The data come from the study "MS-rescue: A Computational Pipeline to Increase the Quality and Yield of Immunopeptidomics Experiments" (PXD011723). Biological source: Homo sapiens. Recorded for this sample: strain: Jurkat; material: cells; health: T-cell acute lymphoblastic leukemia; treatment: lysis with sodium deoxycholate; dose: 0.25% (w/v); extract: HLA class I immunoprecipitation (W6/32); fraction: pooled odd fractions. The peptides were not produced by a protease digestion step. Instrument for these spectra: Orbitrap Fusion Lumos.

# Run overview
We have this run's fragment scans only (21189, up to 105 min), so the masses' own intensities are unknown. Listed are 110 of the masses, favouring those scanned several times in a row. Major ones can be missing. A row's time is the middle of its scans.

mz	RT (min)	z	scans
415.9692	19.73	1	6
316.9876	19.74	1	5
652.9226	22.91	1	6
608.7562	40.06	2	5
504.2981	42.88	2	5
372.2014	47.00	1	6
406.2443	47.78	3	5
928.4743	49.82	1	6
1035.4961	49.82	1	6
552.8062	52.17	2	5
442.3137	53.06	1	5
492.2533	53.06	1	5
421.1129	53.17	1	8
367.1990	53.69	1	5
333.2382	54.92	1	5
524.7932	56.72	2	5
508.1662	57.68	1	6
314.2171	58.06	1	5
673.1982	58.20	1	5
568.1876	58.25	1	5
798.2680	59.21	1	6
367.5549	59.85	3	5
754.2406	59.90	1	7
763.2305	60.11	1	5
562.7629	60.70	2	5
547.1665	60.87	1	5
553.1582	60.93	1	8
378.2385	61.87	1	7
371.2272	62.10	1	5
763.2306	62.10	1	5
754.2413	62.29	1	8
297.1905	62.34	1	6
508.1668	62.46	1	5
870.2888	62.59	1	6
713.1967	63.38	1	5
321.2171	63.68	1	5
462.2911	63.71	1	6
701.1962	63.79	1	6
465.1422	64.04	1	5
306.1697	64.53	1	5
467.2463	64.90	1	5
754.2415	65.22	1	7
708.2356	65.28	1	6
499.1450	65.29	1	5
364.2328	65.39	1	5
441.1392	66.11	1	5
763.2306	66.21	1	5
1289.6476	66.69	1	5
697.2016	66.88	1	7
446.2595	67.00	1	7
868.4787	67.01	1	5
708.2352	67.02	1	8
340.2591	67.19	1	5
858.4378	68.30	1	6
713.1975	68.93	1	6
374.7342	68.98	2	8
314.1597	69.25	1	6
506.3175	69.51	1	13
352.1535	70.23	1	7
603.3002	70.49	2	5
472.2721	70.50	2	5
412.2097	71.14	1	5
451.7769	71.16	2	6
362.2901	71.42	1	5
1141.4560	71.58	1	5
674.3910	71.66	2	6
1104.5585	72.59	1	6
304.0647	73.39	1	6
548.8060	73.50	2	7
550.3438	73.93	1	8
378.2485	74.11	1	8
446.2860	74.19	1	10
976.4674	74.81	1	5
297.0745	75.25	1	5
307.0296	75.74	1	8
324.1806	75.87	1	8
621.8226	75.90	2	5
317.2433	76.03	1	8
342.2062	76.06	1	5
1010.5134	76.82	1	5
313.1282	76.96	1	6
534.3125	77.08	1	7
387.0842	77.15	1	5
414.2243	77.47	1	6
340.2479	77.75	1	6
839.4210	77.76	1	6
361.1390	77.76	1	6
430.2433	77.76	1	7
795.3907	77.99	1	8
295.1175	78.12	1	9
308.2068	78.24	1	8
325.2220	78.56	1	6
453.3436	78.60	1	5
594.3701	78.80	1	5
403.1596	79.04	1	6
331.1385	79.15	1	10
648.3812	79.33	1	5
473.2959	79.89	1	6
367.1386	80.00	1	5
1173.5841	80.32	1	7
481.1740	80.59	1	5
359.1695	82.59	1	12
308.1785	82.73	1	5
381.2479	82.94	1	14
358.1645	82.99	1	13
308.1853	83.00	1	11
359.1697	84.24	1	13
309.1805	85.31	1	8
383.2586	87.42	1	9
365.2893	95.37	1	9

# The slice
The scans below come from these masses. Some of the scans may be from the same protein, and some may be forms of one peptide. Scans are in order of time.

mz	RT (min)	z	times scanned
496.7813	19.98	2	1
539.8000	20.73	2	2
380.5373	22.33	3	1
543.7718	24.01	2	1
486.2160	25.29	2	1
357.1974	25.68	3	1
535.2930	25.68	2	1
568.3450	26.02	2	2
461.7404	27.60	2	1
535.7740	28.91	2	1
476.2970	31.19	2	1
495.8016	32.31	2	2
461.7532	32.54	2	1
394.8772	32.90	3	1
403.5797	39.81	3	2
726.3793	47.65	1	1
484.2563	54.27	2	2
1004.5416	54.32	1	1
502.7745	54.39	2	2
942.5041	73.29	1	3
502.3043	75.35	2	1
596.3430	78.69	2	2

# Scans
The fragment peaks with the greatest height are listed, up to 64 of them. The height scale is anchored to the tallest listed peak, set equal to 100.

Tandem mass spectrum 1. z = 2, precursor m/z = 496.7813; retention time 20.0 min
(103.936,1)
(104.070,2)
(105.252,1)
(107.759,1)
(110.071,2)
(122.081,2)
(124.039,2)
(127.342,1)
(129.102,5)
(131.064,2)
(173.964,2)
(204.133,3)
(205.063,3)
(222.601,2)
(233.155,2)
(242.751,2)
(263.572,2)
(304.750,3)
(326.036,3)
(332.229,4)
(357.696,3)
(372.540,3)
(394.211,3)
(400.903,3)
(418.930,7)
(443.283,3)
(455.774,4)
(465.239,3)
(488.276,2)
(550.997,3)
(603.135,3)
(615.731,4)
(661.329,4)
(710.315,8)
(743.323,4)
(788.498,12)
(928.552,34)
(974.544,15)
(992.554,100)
Proposed sequence: GM[Oxidation]SGKAIKGK, 90%
From: DNA topoisomerase 2-beta (TOP2B, Q02880)
What each peak is:
204.133 y2
332.229 y3
788.498 y8
205.063 b2
661.329 b7
129.102 y1-H2O
992.554 prec

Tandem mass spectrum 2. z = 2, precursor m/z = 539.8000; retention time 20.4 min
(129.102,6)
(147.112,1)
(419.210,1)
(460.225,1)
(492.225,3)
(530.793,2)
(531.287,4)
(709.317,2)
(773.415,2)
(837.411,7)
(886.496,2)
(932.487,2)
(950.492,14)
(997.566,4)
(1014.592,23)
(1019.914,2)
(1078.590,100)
Proposed sequence: KLKEQM[Oxidation]SAK, 95%
From: Exocyst complex component 6 (EXOC6, Q8TAG9)
What each peak is:
147.112 y1
709.317 y6
837.411 y7
419.210 y7++
950.492 y8
932.487 b8
129.102 y1-H2O
773.415 y7-CH4SO
886.496 y8-CH4SO
530.793 prec-H2O++
531.287 prec-NH3++
1078.590 prec

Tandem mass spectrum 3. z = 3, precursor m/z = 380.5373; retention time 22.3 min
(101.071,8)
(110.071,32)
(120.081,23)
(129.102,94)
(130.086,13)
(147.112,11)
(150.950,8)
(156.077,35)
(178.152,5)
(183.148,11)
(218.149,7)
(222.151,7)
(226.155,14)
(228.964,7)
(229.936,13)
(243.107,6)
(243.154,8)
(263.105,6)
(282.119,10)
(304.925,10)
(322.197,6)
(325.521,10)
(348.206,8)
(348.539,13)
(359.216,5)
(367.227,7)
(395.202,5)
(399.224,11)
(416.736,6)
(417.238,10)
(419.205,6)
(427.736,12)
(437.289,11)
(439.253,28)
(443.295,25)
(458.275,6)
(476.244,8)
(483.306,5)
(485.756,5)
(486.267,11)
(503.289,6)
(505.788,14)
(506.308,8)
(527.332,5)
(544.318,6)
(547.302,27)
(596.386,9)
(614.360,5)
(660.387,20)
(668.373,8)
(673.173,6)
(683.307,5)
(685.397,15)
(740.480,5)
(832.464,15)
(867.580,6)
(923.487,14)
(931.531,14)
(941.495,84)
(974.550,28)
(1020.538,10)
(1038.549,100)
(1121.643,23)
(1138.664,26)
Proposed sequence: TPSGHIKRPM[Oxidation], 99%
From: Transcription factor SOX-12 (SOX12, O15370) (or a close relative)
What each peak is:
263.105 y2
419.205 y3
547.302 y4
660.387 y5
399.224 y6++
427.736 y7++
941.495 y8
1038.549 y9
439.253 b8++
974.550 b9
483.306 y4-CH4SO
596.386 y5-CH4SO
367.227 y6-CH4SO++
923.487 y8-H2O
1020.538 y9-H2O
282.119 int SGH
395.202 int SGHI
110.071 imm H

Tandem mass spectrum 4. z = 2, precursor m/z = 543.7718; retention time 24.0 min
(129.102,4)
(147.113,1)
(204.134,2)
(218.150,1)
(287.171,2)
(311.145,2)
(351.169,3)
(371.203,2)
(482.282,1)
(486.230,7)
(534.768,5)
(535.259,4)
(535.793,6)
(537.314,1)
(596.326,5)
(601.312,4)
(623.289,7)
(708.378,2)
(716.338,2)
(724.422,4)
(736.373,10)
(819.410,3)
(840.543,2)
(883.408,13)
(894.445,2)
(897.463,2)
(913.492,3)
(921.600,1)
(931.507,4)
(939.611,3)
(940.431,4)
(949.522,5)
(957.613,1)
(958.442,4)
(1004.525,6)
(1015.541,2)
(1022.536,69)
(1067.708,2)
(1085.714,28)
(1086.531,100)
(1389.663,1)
Proposed sequence: RVDDHLM[Oxidation]GK, 99%
From: Luc7-like protein 3 (LUC7L3, O95232)
What each peak is:
147.113 y1
204.134 y2
351.169 y3
601.312 y5
716.338 y6
371.203 b3
486.230 b4
623.289 b5
736.373 b6
883.408 b7
940.431 b8
129.102 y1-H2O
287.171 y3-CH4SO
537.314 y5-CH4SO
819.410 b7-CH4SO
708.378 a6
534.768 prec-H2O++
535.259 prec-NH3++
1086.531 prec

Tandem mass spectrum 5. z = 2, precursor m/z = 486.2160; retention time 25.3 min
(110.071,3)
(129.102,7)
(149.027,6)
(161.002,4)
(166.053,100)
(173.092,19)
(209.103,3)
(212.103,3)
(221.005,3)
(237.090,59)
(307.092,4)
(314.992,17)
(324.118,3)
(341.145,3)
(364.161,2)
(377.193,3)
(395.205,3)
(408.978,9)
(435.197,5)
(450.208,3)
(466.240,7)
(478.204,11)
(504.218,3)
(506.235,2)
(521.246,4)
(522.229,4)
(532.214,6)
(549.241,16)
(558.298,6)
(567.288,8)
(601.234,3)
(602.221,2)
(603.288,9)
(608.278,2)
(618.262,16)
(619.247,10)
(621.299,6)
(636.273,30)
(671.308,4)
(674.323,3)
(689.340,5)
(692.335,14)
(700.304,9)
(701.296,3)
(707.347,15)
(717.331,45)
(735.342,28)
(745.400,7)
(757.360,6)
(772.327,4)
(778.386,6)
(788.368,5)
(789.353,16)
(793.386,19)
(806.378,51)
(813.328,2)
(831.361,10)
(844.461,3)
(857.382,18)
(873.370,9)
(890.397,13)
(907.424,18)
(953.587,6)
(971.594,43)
Proposed sequence: NPEHASVAM[Oxidation], 99%
From: RNA-binding protein 3 (RBM3, P98179)
What each peak is:
166.053 y1
237.090 y2
857.382 y8
212.103 b2
341.145 b3
478.204 b4
549.241 b5
636.273 b6
735.342 b7
806.378 b8
173.092 y2-CH4SO
567.288 y6-CH4SO
793.386 y8-CH4SO
324.118 b3-NH3
532.214 b5-NH3
618.262 b6-H2O
619.247 b6-NH3
717.331 b7-H2O
788.368 b8-H2O
789.353 b8-NH3
450.208 a4
521.246 a5
608.278 a6
707.347 a7
778.386 a8
209.103 int HA
364.161 int PEH
395.205 int HASV
435.197 int PEHA
522.229 int PEHAS
621.299 int PEHASV
110.071 imm H

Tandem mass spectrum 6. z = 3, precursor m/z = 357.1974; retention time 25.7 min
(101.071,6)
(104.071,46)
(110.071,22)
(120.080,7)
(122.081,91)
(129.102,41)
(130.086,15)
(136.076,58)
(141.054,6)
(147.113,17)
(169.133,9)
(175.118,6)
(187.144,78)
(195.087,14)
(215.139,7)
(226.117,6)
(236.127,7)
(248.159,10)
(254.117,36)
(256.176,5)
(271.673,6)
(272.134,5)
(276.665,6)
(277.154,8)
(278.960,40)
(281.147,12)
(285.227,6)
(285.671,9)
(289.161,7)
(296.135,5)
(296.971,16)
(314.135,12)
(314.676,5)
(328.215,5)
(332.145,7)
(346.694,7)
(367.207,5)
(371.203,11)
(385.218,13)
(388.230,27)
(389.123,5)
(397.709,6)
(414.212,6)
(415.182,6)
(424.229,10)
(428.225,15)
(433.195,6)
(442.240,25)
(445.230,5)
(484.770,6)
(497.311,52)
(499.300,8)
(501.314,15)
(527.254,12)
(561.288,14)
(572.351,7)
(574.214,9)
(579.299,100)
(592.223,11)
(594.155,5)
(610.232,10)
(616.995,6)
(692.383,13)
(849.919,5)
Proposed sequence: TLYIHGHTK, 99%
From: Arf-GAP with Rho-GAP domain, ANK repeat and PH domain-containing protein 2 (ARAP2, Q8WZ64)
What each peak is:
147.113 y1
248.159 y2
385.218 y3
442.240 y4
579.299 y5
692.383 y6
346.694 y6++
428.225 y7++
484.770 y8++
215.139 b2
314.676 b5++
129.102 y1-H2O
130.086 y1-NH3
367.207 y3-H2O
424.229 y4-H2O
561.288 y5-H2O
281.147 y5-H2O++
187.144 a2
195.087 int HG
277.154 int LY
296.135 int GHT
332.145 int HGH
414.212 int YIH
433.195 int HGHT
445.230 int IHGH
110.071 imm H
136.076 imm Y

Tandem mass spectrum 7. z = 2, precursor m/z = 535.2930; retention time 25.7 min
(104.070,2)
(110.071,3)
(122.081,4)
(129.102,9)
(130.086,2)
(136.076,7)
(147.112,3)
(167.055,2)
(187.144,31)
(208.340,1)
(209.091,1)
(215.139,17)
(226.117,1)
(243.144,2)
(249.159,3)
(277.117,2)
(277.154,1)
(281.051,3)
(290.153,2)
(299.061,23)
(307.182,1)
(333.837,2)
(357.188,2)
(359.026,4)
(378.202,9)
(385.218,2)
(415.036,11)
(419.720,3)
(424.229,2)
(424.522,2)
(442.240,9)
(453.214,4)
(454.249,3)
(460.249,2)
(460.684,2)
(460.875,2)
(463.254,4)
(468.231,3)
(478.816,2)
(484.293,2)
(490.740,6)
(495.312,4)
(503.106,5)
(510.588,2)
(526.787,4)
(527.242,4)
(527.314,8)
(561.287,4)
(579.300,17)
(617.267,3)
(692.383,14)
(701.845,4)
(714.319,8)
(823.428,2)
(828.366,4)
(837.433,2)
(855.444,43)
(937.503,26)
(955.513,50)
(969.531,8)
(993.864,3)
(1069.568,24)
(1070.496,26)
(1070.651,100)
Same neutral mass as scan 6, in a different charge state and at about the same time. Shared peaks include scan 6's b2, y1, y3, y4, y5 and y6.
Proposed sequence: TLYIHGHTK, 99%
From: Arf-GAP with Rho-GAP domain, ANK repeat and PH domain-containing protein 2 (ARAP2, Q8WZ64)
What each peak is:
147.112 y1
385.218 y3
442.240 y4
579.300 y5
290.153 y5++
692.383 y6
855.444 y7
215.139 b2
378.202 b3
129.102 y1-H2O
130.086 y1-NH3
424.229 y4-H2O
561.287 y5-H2O
837.433 y7-H2O
187.144 a2
110.071 imm H
136.076 imm Y

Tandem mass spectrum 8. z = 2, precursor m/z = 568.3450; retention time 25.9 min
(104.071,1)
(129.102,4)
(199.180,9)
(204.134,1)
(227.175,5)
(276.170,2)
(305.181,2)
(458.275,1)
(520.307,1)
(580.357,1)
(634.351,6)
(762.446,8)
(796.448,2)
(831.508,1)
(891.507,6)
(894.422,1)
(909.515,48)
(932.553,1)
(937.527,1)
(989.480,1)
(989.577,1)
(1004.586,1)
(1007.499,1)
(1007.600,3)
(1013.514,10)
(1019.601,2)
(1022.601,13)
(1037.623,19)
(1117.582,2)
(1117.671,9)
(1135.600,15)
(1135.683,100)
Proposed sequence: IIFKNSKTGK, 99%
From: FACT complex subunit SSRP1 (SSRP1, Q08945)
What each peak is:
204.134 y2
305.181 y3
520.307 y5
634.351 y6
762.446 y7
909.515 y8
1022.601 y9
227.175 b2
831.508 b7
932.553 b8
989.577 b9
129.102 y1-H2O
891.507 y8-H2O
1004.586 y9-H2O
199.180 a2
1135.683 prec
458.275 int KNSK

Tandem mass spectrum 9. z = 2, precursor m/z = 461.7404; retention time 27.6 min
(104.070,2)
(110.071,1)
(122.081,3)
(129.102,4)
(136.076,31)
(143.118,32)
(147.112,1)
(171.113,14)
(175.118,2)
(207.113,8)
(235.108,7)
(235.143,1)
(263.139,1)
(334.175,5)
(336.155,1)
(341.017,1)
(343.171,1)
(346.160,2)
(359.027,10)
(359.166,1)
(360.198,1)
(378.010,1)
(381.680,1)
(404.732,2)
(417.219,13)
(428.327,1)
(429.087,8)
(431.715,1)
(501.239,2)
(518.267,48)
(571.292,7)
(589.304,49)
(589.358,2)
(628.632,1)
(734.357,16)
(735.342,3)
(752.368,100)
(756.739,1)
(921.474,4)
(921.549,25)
Proposed sequence: AVYATGNAR, 99%
From: Hydroxymethylglutaryl-CoA synthase, cytoplasmic (HMGCS1, Q01581)
What each peak is:
175.118 y1
360.198 y3
417.219 y4
518.267 y5
589.304 y6
752.368 y7
171.113 b2
334.175 b3
343.171 y3-NH3
501.239 y5-NH3
571.292 y6-H2O
734.357 y7-H2O
735.342 y7-NH3
143.118 a2
207.113 int YA-CO
235.108 int YA
235.143 int VY-CO
263.139 int VY
336.155 int YAT
136.076 imm Y

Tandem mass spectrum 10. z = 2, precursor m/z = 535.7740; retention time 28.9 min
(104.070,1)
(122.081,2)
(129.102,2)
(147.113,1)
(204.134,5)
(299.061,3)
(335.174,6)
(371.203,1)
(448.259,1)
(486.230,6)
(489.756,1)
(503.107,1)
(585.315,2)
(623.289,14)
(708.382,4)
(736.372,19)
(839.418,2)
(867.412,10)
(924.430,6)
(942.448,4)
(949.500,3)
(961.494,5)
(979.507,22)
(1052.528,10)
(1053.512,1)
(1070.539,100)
Relative to scan 4, this peptide measures about 16.00 Da lighter. The peaks in common include that scan's b3, b4, b5, b6, y1 and y2. Moved by the same mass: scan 4's b7 to 867.412, b8 to 924.430, y3 to 335.174, y5 to 585.315.
Proposed sequence: RVDDHLMGK, 99%
From: Luc7-like protein 3 (LUC7L3, O95232)
What each peak is:
147.113 y1
204.134 y2
335.174 y3
448.259 y4
585.315 y5
371.203 b3
486.230 b4
623.289 b5
736.372 b6
867.412 b7
924.430 b8
129.102 y1-H2O
708.382 a6
839.418 a7
1070.539 prec

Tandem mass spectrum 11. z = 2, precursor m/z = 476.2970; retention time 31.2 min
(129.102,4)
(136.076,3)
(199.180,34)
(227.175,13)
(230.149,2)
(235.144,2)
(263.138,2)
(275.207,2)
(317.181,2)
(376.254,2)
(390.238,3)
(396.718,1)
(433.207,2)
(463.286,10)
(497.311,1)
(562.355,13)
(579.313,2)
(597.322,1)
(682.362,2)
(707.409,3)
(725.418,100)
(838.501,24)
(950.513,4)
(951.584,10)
Proposed sequence: IIYSVKTK, 90%
From: Olfactory receptor 51I1 (OR51I1, Q9H343)
What each peak is:
376.254 y3
562.355 y5
725.418 y6
838.501 y7
227.175 b2
390.238 b3
129.102 y1-H2O
230.149 y2-H2O
707.409 y6-H2O
199.180 a2
951.584 prec
136.076 imm Y

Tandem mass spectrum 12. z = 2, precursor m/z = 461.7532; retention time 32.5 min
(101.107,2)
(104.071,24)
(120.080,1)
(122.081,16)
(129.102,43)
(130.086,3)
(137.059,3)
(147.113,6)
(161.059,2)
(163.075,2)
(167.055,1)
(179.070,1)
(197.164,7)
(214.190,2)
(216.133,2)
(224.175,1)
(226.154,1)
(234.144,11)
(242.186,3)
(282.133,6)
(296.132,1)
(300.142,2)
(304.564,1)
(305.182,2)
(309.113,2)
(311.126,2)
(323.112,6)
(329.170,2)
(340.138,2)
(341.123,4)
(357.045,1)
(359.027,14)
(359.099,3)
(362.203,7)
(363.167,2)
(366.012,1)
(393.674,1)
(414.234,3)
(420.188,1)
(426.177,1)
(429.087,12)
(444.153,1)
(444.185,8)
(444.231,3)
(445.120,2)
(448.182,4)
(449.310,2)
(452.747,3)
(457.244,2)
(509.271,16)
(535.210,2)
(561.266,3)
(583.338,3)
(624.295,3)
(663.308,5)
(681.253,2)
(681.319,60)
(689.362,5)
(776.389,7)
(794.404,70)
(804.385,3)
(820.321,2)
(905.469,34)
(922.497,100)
Proposed sequence: KLGDFGASK, 99%
From: Mitogen-activated protein kinase kinase kinase 2 (MAP3K2, Q9Y2U5) (or a close relative)
What each peak is:
147.113 y1
234.144 y2
305.182 y3
362.203 y4
509.271 y5
624.295 y6
681.319 y7
794.404 y8
242.186 b2
414.234 b4
689.362 b7
776.389 b8
129.102 y1-H2O
130.086 y1-NH3
216.133 y2-H2O
663.308 y7-H2O
224.175 b2-H2O
101.107 a1
214.190 a2
452.747 prec-H2O++
922.497 prec
363.167 int FGAS
120.080 imm F

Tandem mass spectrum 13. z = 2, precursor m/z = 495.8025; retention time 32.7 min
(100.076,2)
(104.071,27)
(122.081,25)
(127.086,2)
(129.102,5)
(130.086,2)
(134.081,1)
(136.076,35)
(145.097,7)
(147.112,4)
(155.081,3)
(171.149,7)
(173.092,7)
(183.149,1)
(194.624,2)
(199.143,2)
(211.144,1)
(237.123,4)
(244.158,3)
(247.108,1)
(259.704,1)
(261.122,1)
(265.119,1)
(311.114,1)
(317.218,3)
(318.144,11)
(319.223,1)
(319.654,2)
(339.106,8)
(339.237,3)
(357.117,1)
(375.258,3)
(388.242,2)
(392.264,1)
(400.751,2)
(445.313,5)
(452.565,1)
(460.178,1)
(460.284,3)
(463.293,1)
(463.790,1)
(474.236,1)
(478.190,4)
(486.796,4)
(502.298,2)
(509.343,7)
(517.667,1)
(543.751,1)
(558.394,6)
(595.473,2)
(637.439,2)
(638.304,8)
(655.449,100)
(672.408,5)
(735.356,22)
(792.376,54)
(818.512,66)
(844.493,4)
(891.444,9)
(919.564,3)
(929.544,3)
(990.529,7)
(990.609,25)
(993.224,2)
Proposed sequence: ATYPIKAVK, 99%
From: 1-phosphatidylinositol 4,5-bisphosphate phosphodiesterase gamma-2 (PLCG2, P16885)
What each peak is:
147.112 y1
317.218 y3
445.313 y4
558.394 y5
655.449 y6
818.512 y7
919.564 y8
460.284 y8++
173.092 b2
844.493 b8
129.102 y1-H2O
130.086 y1-NH3
155.081 b2-H2O
318.144 b3-H2O
145.097 a2
486.796 prec-H2O++
183.149 int PI-CO
211.144 int PI
237.123 int TY-CO
247.108 int TY-H2O
261.122 int YP
265.119 int TY
339.237 int PIK
509.343 int PIKAV
136.076 imm Y

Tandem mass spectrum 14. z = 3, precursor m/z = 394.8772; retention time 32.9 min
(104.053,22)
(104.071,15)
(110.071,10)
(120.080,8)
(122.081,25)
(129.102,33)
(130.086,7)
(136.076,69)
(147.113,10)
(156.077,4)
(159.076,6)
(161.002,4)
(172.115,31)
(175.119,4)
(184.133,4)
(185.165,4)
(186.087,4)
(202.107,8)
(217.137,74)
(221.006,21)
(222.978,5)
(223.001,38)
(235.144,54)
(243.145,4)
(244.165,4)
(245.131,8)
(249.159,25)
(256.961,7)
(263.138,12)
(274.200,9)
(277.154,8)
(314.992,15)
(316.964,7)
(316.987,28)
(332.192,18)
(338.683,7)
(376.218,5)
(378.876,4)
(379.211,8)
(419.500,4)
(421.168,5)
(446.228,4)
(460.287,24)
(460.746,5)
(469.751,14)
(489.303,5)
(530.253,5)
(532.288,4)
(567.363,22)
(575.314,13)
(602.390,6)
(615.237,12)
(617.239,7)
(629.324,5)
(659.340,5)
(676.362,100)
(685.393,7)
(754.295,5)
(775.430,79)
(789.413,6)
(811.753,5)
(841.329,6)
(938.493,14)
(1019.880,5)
Proposed sequence: MIYVTDKGQK, 99%
From: Probable arginine--tRNA ligase, mitochondrial (RARS2, Q5T160)
What each peak is:
147.113 y1
332.192 y3
460.287 y4
575.314 y5
676.362 y6
338.683 y6++
775.430 y7
938.493 y8
469.751 y8++
245.131 b2
129.102 y1-H2O
130.086 y1-NH3
659.340 y6-NH3
379.211 y7-H2O++
460.746 y8-H2O++
217.137 a2
186.087 int GQ
235.144 int YV-CO
249.159 int IY-CO
263.138 int YV
277.154 int IY
104.053 imm M
136.076 imm Y

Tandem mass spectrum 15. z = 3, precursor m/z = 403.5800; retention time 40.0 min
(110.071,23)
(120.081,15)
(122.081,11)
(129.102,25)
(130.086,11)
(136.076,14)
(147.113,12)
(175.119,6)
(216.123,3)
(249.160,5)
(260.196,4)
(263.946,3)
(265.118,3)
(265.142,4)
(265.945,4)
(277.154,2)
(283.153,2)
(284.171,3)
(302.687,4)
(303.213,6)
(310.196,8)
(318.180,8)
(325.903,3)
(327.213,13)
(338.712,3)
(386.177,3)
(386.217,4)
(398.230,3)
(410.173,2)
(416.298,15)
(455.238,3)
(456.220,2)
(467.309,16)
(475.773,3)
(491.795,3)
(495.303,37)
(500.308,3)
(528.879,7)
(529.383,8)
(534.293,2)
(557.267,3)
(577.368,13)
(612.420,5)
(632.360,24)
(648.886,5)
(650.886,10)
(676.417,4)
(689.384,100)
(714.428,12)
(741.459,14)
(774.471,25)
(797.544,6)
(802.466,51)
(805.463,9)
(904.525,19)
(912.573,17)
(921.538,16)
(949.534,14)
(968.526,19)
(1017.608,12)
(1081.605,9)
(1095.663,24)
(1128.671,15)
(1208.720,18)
Proposed sequence: RVAPAHGLFLK, 99%
From: tRNA pseudouridine synthase-like 1 (PUSL1, Q8N0Z8)
What each peak is:
147.113 y1
260.196 y2
577.368 y5
714.428 y6
327.213 b3
495.303 b5
632.360 b6
689.384 b7
802.466 b8
949.534 b9
129.102 y1-H2O
130.086 y1-NH3
120.081 b2-NH3++
467.309 a5
774.471 a8
921.538 a9
1208.720 prec
318.180 int GLF
455.238 int HGLF
110.071 imm H

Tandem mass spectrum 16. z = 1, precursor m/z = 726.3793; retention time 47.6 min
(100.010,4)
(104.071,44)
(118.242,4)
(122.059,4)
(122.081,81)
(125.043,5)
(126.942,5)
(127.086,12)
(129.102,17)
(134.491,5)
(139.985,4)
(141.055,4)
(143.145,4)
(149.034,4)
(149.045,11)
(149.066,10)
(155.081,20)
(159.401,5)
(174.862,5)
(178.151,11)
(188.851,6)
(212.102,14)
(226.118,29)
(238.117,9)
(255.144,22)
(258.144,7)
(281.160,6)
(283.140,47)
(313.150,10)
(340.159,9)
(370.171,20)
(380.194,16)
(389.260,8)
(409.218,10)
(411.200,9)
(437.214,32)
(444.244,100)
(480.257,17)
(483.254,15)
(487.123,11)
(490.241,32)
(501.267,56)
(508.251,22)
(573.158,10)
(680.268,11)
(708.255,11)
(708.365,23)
Proposed sequence: GPAGPGASL, 80% / PAGGPGALS, 15%
More than one peptide fits the precursor and some of the fragments.
From: Glycerol-3-phosphate phosphatase (PGP, A6NDG6), if the peptide is right
What each peak is (top candidate):
444.244 y5
501.267 y6
155.081 b2
226.118 b3
283.140 b4
380.194 b5
437.214 b6
508.251 b7
483.254 y6-H2O
490.241 b7-H2O
127.086 a2
255.144 a4
409.218 a6
480.257 a7
708.365 prec-H2O
212.102 int GPG
313.150 int PGAS

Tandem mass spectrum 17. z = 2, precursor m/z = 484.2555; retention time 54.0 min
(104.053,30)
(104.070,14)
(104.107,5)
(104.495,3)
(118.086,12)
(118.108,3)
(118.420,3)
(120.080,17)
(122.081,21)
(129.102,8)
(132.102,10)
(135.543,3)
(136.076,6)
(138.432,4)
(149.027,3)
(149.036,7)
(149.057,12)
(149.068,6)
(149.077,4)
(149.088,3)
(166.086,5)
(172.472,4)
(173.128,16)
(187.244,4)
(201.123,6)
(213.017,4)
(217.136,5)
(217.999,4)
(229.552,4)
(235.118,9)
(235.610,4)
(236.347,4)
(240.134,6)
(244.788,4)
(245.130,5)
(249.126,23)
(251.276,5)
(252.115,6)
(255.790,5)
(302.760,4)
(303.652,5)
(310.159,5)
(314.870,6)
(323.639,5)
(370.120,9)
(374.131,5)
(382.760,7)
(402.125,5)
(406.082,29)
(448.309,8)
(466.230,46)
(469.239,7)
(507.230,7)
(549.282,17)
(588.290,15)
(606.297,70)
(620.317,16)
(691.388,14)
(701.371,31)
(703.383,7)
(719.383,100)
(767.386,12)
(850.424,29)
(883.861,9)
Proposed sequence: HPNSAVLMV, 98%
From: WD repeat-containing protein 43 (WDR43, Q15061)
What each peak is:
118.086 y1
249.126 y2
235.118 b2
507.230 b5
606.297 b6
303.652 b6++
719.383 b7
850.424 b8
588.290 b6-H2O
701.371 b7-H2O
691.388 a7
217.136 int LM-CO
245.130 int LM
469.239 int PNSAV
104.053 imm M

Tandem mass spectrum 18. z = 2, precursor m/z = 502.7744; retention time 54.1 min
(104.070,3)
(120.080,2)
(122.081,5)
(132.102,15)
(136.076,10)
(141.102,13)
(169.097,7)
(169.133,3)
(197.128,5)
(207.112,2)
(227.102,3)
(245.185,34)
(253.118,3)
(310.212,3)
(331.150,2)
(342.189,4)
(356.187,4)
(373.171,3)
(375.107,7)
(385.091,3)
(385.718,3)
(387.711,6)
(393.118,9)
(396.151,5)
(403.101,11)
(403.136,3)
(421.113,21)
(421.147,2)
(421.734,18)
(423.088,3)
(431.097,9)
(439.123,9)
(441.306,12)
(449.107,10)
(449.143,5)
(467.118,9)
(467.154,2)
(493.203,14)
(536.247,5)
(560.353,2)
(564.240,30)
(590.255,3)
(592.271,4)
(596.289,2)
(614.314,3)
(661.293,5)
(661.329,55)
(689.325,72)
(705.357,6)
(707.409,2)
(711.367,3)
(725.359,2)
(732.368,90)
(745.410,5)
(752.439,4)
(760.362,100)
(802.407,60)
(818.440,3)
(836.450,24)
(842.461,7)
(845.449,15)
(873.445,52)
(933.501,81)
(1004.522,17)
Proposed sequence: APEEHPVLL, 99%
From: Actin, cytoplasmic 2 (ACTG1, P63261) (or a close relative)
What each peak is:
132.102 y1
245.185 y2
441.306 y4
707.409 y6
836.450 y7
933.501 y8
169.097 b2
564.240 b5
661.293 b6
331.150 b6++
760.362 b7
873.445 b8
818.440 y7-H2O
141.102 a2
536.247 a5
732.368 a7
845.449 a8
169.133 int PV-CO
197.128 int PV
227.102 int PE
310.212 int PVL
396.151 int EEH
493.203 int PEEH
590.255 int PEEHP
689.325 int PEEHPV

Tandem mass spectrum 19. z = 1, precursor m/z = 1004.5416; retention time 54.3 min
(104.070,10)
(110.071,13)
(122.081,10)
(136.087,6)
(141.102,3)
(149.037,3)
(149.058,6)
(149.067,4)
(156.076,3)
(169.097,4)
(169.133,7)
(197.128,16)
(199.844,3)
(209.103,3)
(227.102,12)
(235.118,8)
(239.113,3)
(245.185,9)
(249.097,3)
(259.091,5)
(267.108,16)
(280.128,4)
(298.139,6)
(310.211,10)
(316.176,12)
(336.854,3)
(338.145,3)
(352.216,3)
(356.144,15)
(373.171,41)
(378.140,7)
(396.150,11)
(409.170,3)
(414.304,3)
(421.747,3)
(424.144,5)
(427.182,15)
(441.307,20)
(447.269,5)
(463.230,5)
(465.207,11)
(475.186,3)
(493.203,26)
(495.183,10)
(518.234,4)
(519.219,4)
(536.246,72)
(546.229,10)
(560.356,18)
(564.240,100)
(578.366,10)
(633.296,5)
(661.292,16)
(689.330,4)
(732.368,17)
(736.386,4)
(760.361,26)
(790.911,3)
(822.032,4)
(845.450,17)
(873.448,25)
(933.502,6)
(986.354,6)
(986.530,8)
The same neutral mass as scan 18, in a different charge state and at about the same time. The peaks in common include that scan's b2, b5, b6, b7, b8, y2, y4 and y8.
Proposed sequence: APEEHPVLL, 99%
From: Actin, cytoplasmic 2 (ACTG1, P63261) (or a close relative)
What each peak is:
245.185 y2
441.307 y4
578.366 y5
933.502 y8
169.097 b2
298.139 b3
427.182 b4
564.240 b5
661.292 b6
760.361 b7
873.448 b8
409.170 b4-H2O
546.229 b5-H2O
141.102 a2
536.246 a5
633.296 a6
732.368 a7
845.450 a8
986.530 prec-H2O
310.211 int PVL
356.144 int PEE
378.140 int EEH-H2O
396.150 int EEH
447.269 int HPVL
463.230 int EHPV
493.203 int PEEH
110.071 imm H

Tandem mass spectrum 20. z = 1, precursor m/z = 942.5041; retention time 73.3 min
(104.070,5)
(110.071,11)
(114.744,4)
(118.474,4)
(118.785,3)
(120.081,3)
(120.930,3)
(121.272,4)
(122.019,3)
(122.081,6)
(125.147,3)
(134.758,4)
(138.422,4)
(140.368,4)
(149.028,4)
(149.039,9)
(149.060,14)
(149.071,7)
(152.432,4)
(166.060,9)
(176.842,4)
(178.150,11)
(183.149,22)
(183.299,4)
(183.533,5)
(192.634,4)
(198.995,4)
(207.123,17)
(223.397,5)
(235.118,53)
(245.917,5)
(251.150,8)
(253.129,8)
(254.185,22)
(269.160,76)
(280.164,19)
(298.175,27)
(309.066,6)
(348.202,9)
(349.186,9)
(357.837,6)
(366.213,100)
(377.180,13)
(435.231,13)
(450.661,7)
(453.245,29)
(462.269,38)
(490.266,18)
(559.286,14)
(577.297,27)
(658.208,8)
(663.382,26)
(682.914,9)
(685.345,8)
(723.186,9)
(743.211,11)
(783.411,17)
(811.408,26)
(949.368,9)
Proposed sequence: [Gln->pyro-Glu]-QPAPISPHL, 99%
From: Calcium-binding and coiled-coil domain-containing protein 1 (CALCOCO1, Q9P1Z2)
What each peak is:
269.160 y2
366.213 y3
453.245 y4
663.382 y6
377.180 b4
490.266 b5
577.297 b6
811.408 b8
251.150 y2-H2O
348.202 y3-H2O
435.231 y4-H2O
559.286 b6-H2O
349.186 a4
462.269 a5
783.411 a8
207.123 int PH-CO
235.118 int PH
280.164 int PIS-H2O
298.175 int PIS
110.071 imm H

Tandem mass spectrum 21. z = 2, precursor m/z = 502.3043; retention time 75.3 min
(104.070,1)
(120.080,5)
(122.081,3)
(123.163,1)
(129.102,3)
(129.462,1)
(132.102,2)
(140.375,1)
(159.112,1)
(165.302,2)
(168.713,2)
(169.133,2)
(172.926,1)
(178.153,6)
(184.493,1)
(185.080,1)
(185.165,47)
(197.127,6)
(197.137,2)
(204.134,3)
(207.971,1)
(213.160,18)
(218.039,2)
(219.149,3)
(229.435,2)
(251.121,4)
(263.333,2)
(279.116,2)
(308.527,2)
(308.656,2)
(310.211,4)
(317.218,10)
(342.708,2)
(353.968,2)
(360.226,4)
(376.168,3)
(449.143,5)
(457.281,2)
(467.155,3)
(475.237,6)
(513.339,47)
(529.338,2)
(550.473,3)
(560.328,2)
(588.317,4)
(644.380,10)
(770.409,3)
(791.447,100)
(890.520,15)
Proposed sequence: IVFMPVIGK, 99%
From: Tuftelin-interacting protein 11 (TFIP11, Q9UBB9)
What each peak is:
204.134 y2
317.218 y3
513.339 y5
644.380 y6
791.447 y7
890.520 y8
213.160 b2
360.226 b3
588.317 b5
129.102 y1-H2O
185.165 a2
560.328 a5
169.133 int PV-CO
197.127 int PV
251.121 int FM-CO
279.116 int FM
310.211 int PVI
376.168 int FMP
475.237 int VFMP
120.080 imm F

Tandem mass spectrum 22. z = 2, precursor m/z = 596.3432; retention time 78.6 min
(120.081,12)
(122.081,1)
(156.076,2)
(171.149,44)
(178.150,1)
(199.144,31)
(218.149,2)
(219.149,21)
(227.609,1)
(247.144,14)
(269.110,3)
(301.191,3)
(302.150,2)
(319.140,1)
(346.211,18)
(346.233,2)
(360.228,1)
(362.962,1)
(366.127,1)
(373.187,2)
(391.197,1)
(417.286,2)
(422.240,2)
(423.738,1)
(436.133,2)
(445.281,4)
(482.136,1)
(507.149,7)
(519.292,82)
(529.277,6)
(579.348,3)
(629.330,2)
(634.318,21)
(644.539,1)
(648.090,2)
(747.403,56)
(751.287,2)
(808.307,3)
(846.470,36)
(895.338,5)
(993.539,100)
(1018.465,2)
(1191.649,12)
Proposed sequence: VVFVIDPGFAK, 99%
From: ATP-dependent RNA helicase DHX15 (DHX15, O43143)
What each peak is:
218.149 y2
422.240 y4
519.292 y5
634.318 y6
747.403 y7
846.470 y8
423.738 y8++
993.539 y9
199.144 b2
346.211 b3
445.281 b4
171.149 a2
417.286 a4
219.149 int VF-CO
247.144 int VF
302.150 int PGF
360.228 int FVI
373.187 int PGFA
120.081 imm F

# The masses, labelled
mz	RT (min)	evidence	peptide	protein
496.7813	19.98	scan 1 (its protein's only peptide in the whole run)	GM[Oxidation]SGKAIKGK	TOP2B (rests on one peptide)
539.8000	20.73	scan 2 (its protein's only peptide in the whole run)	KLKEQM[Oxidation]SAK	EXOC6 (rests on one peptide)
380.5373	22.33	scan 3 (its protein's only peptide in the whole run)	TPSGHIKRPM[Oxidation]	SOX12 (or a close relative) (rests on one peptide)
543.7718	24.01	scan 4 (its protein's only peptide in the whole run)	RVDDHLM[Oxidation]GK	LUC7L3 (rests on one peptide)
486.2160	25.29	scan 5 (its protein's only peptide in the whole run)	NPEHASVAM[Oxidation]	RBM3 (rests on one peptide)
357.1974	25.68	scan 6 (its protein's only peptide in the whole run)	TLYIHGHTK	ARAP2 (rests on one peptide)
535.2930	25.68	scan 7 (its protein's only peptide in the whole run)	TLYIHGHTK	ARAP2 (rests on one peptide)
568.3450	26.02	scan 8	IIFKNSKTGK	SSRP1
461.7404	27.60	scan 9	AVYATGNAR	HMGCS1
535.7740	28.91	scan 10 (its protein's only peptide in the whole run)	RVDDHLMGK	LUC7L3 (rests on one peptide)
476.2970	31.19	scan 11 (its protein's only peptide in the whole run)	IIYSVKTK	OR51I1 (rests on one peptide)
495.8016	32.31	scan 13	ATYPIKAVK	PLCG2
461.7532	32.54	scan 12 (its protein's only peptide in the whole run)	KLGDFGASK	MAP3K2 (or a close relative) (rests on one peptide)
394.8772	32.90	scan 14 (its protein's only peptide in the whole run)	MIYVTDKGQK	RARS2 (rests on one peptide)
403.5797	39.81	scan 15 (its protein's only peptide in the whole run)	RVAPAHGLFLK	PUSL1 (rests on one peptide)
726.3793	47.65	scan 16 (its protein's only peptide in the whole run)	GPAGPGASL (uncertain)	PGP, if the peptide is right (rests on one peptide)
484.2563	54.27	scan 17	HPNSAVLMV	WDR43
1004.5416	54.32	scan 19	APEEHPVLL	ACTG1 (or a close relative)
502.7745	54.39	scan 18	APEEHPVLL	ACTG1 (or a close relative)
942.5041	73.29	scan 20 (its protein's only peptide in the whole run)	[Gln->pyro-Glu]-QPAPISPHL	CALCOCO1 (rests on one peptide)
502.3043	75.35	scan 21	IVFMPVIGK	TFIP11
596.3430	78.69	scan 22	VVFVIDPGFAK	DHX15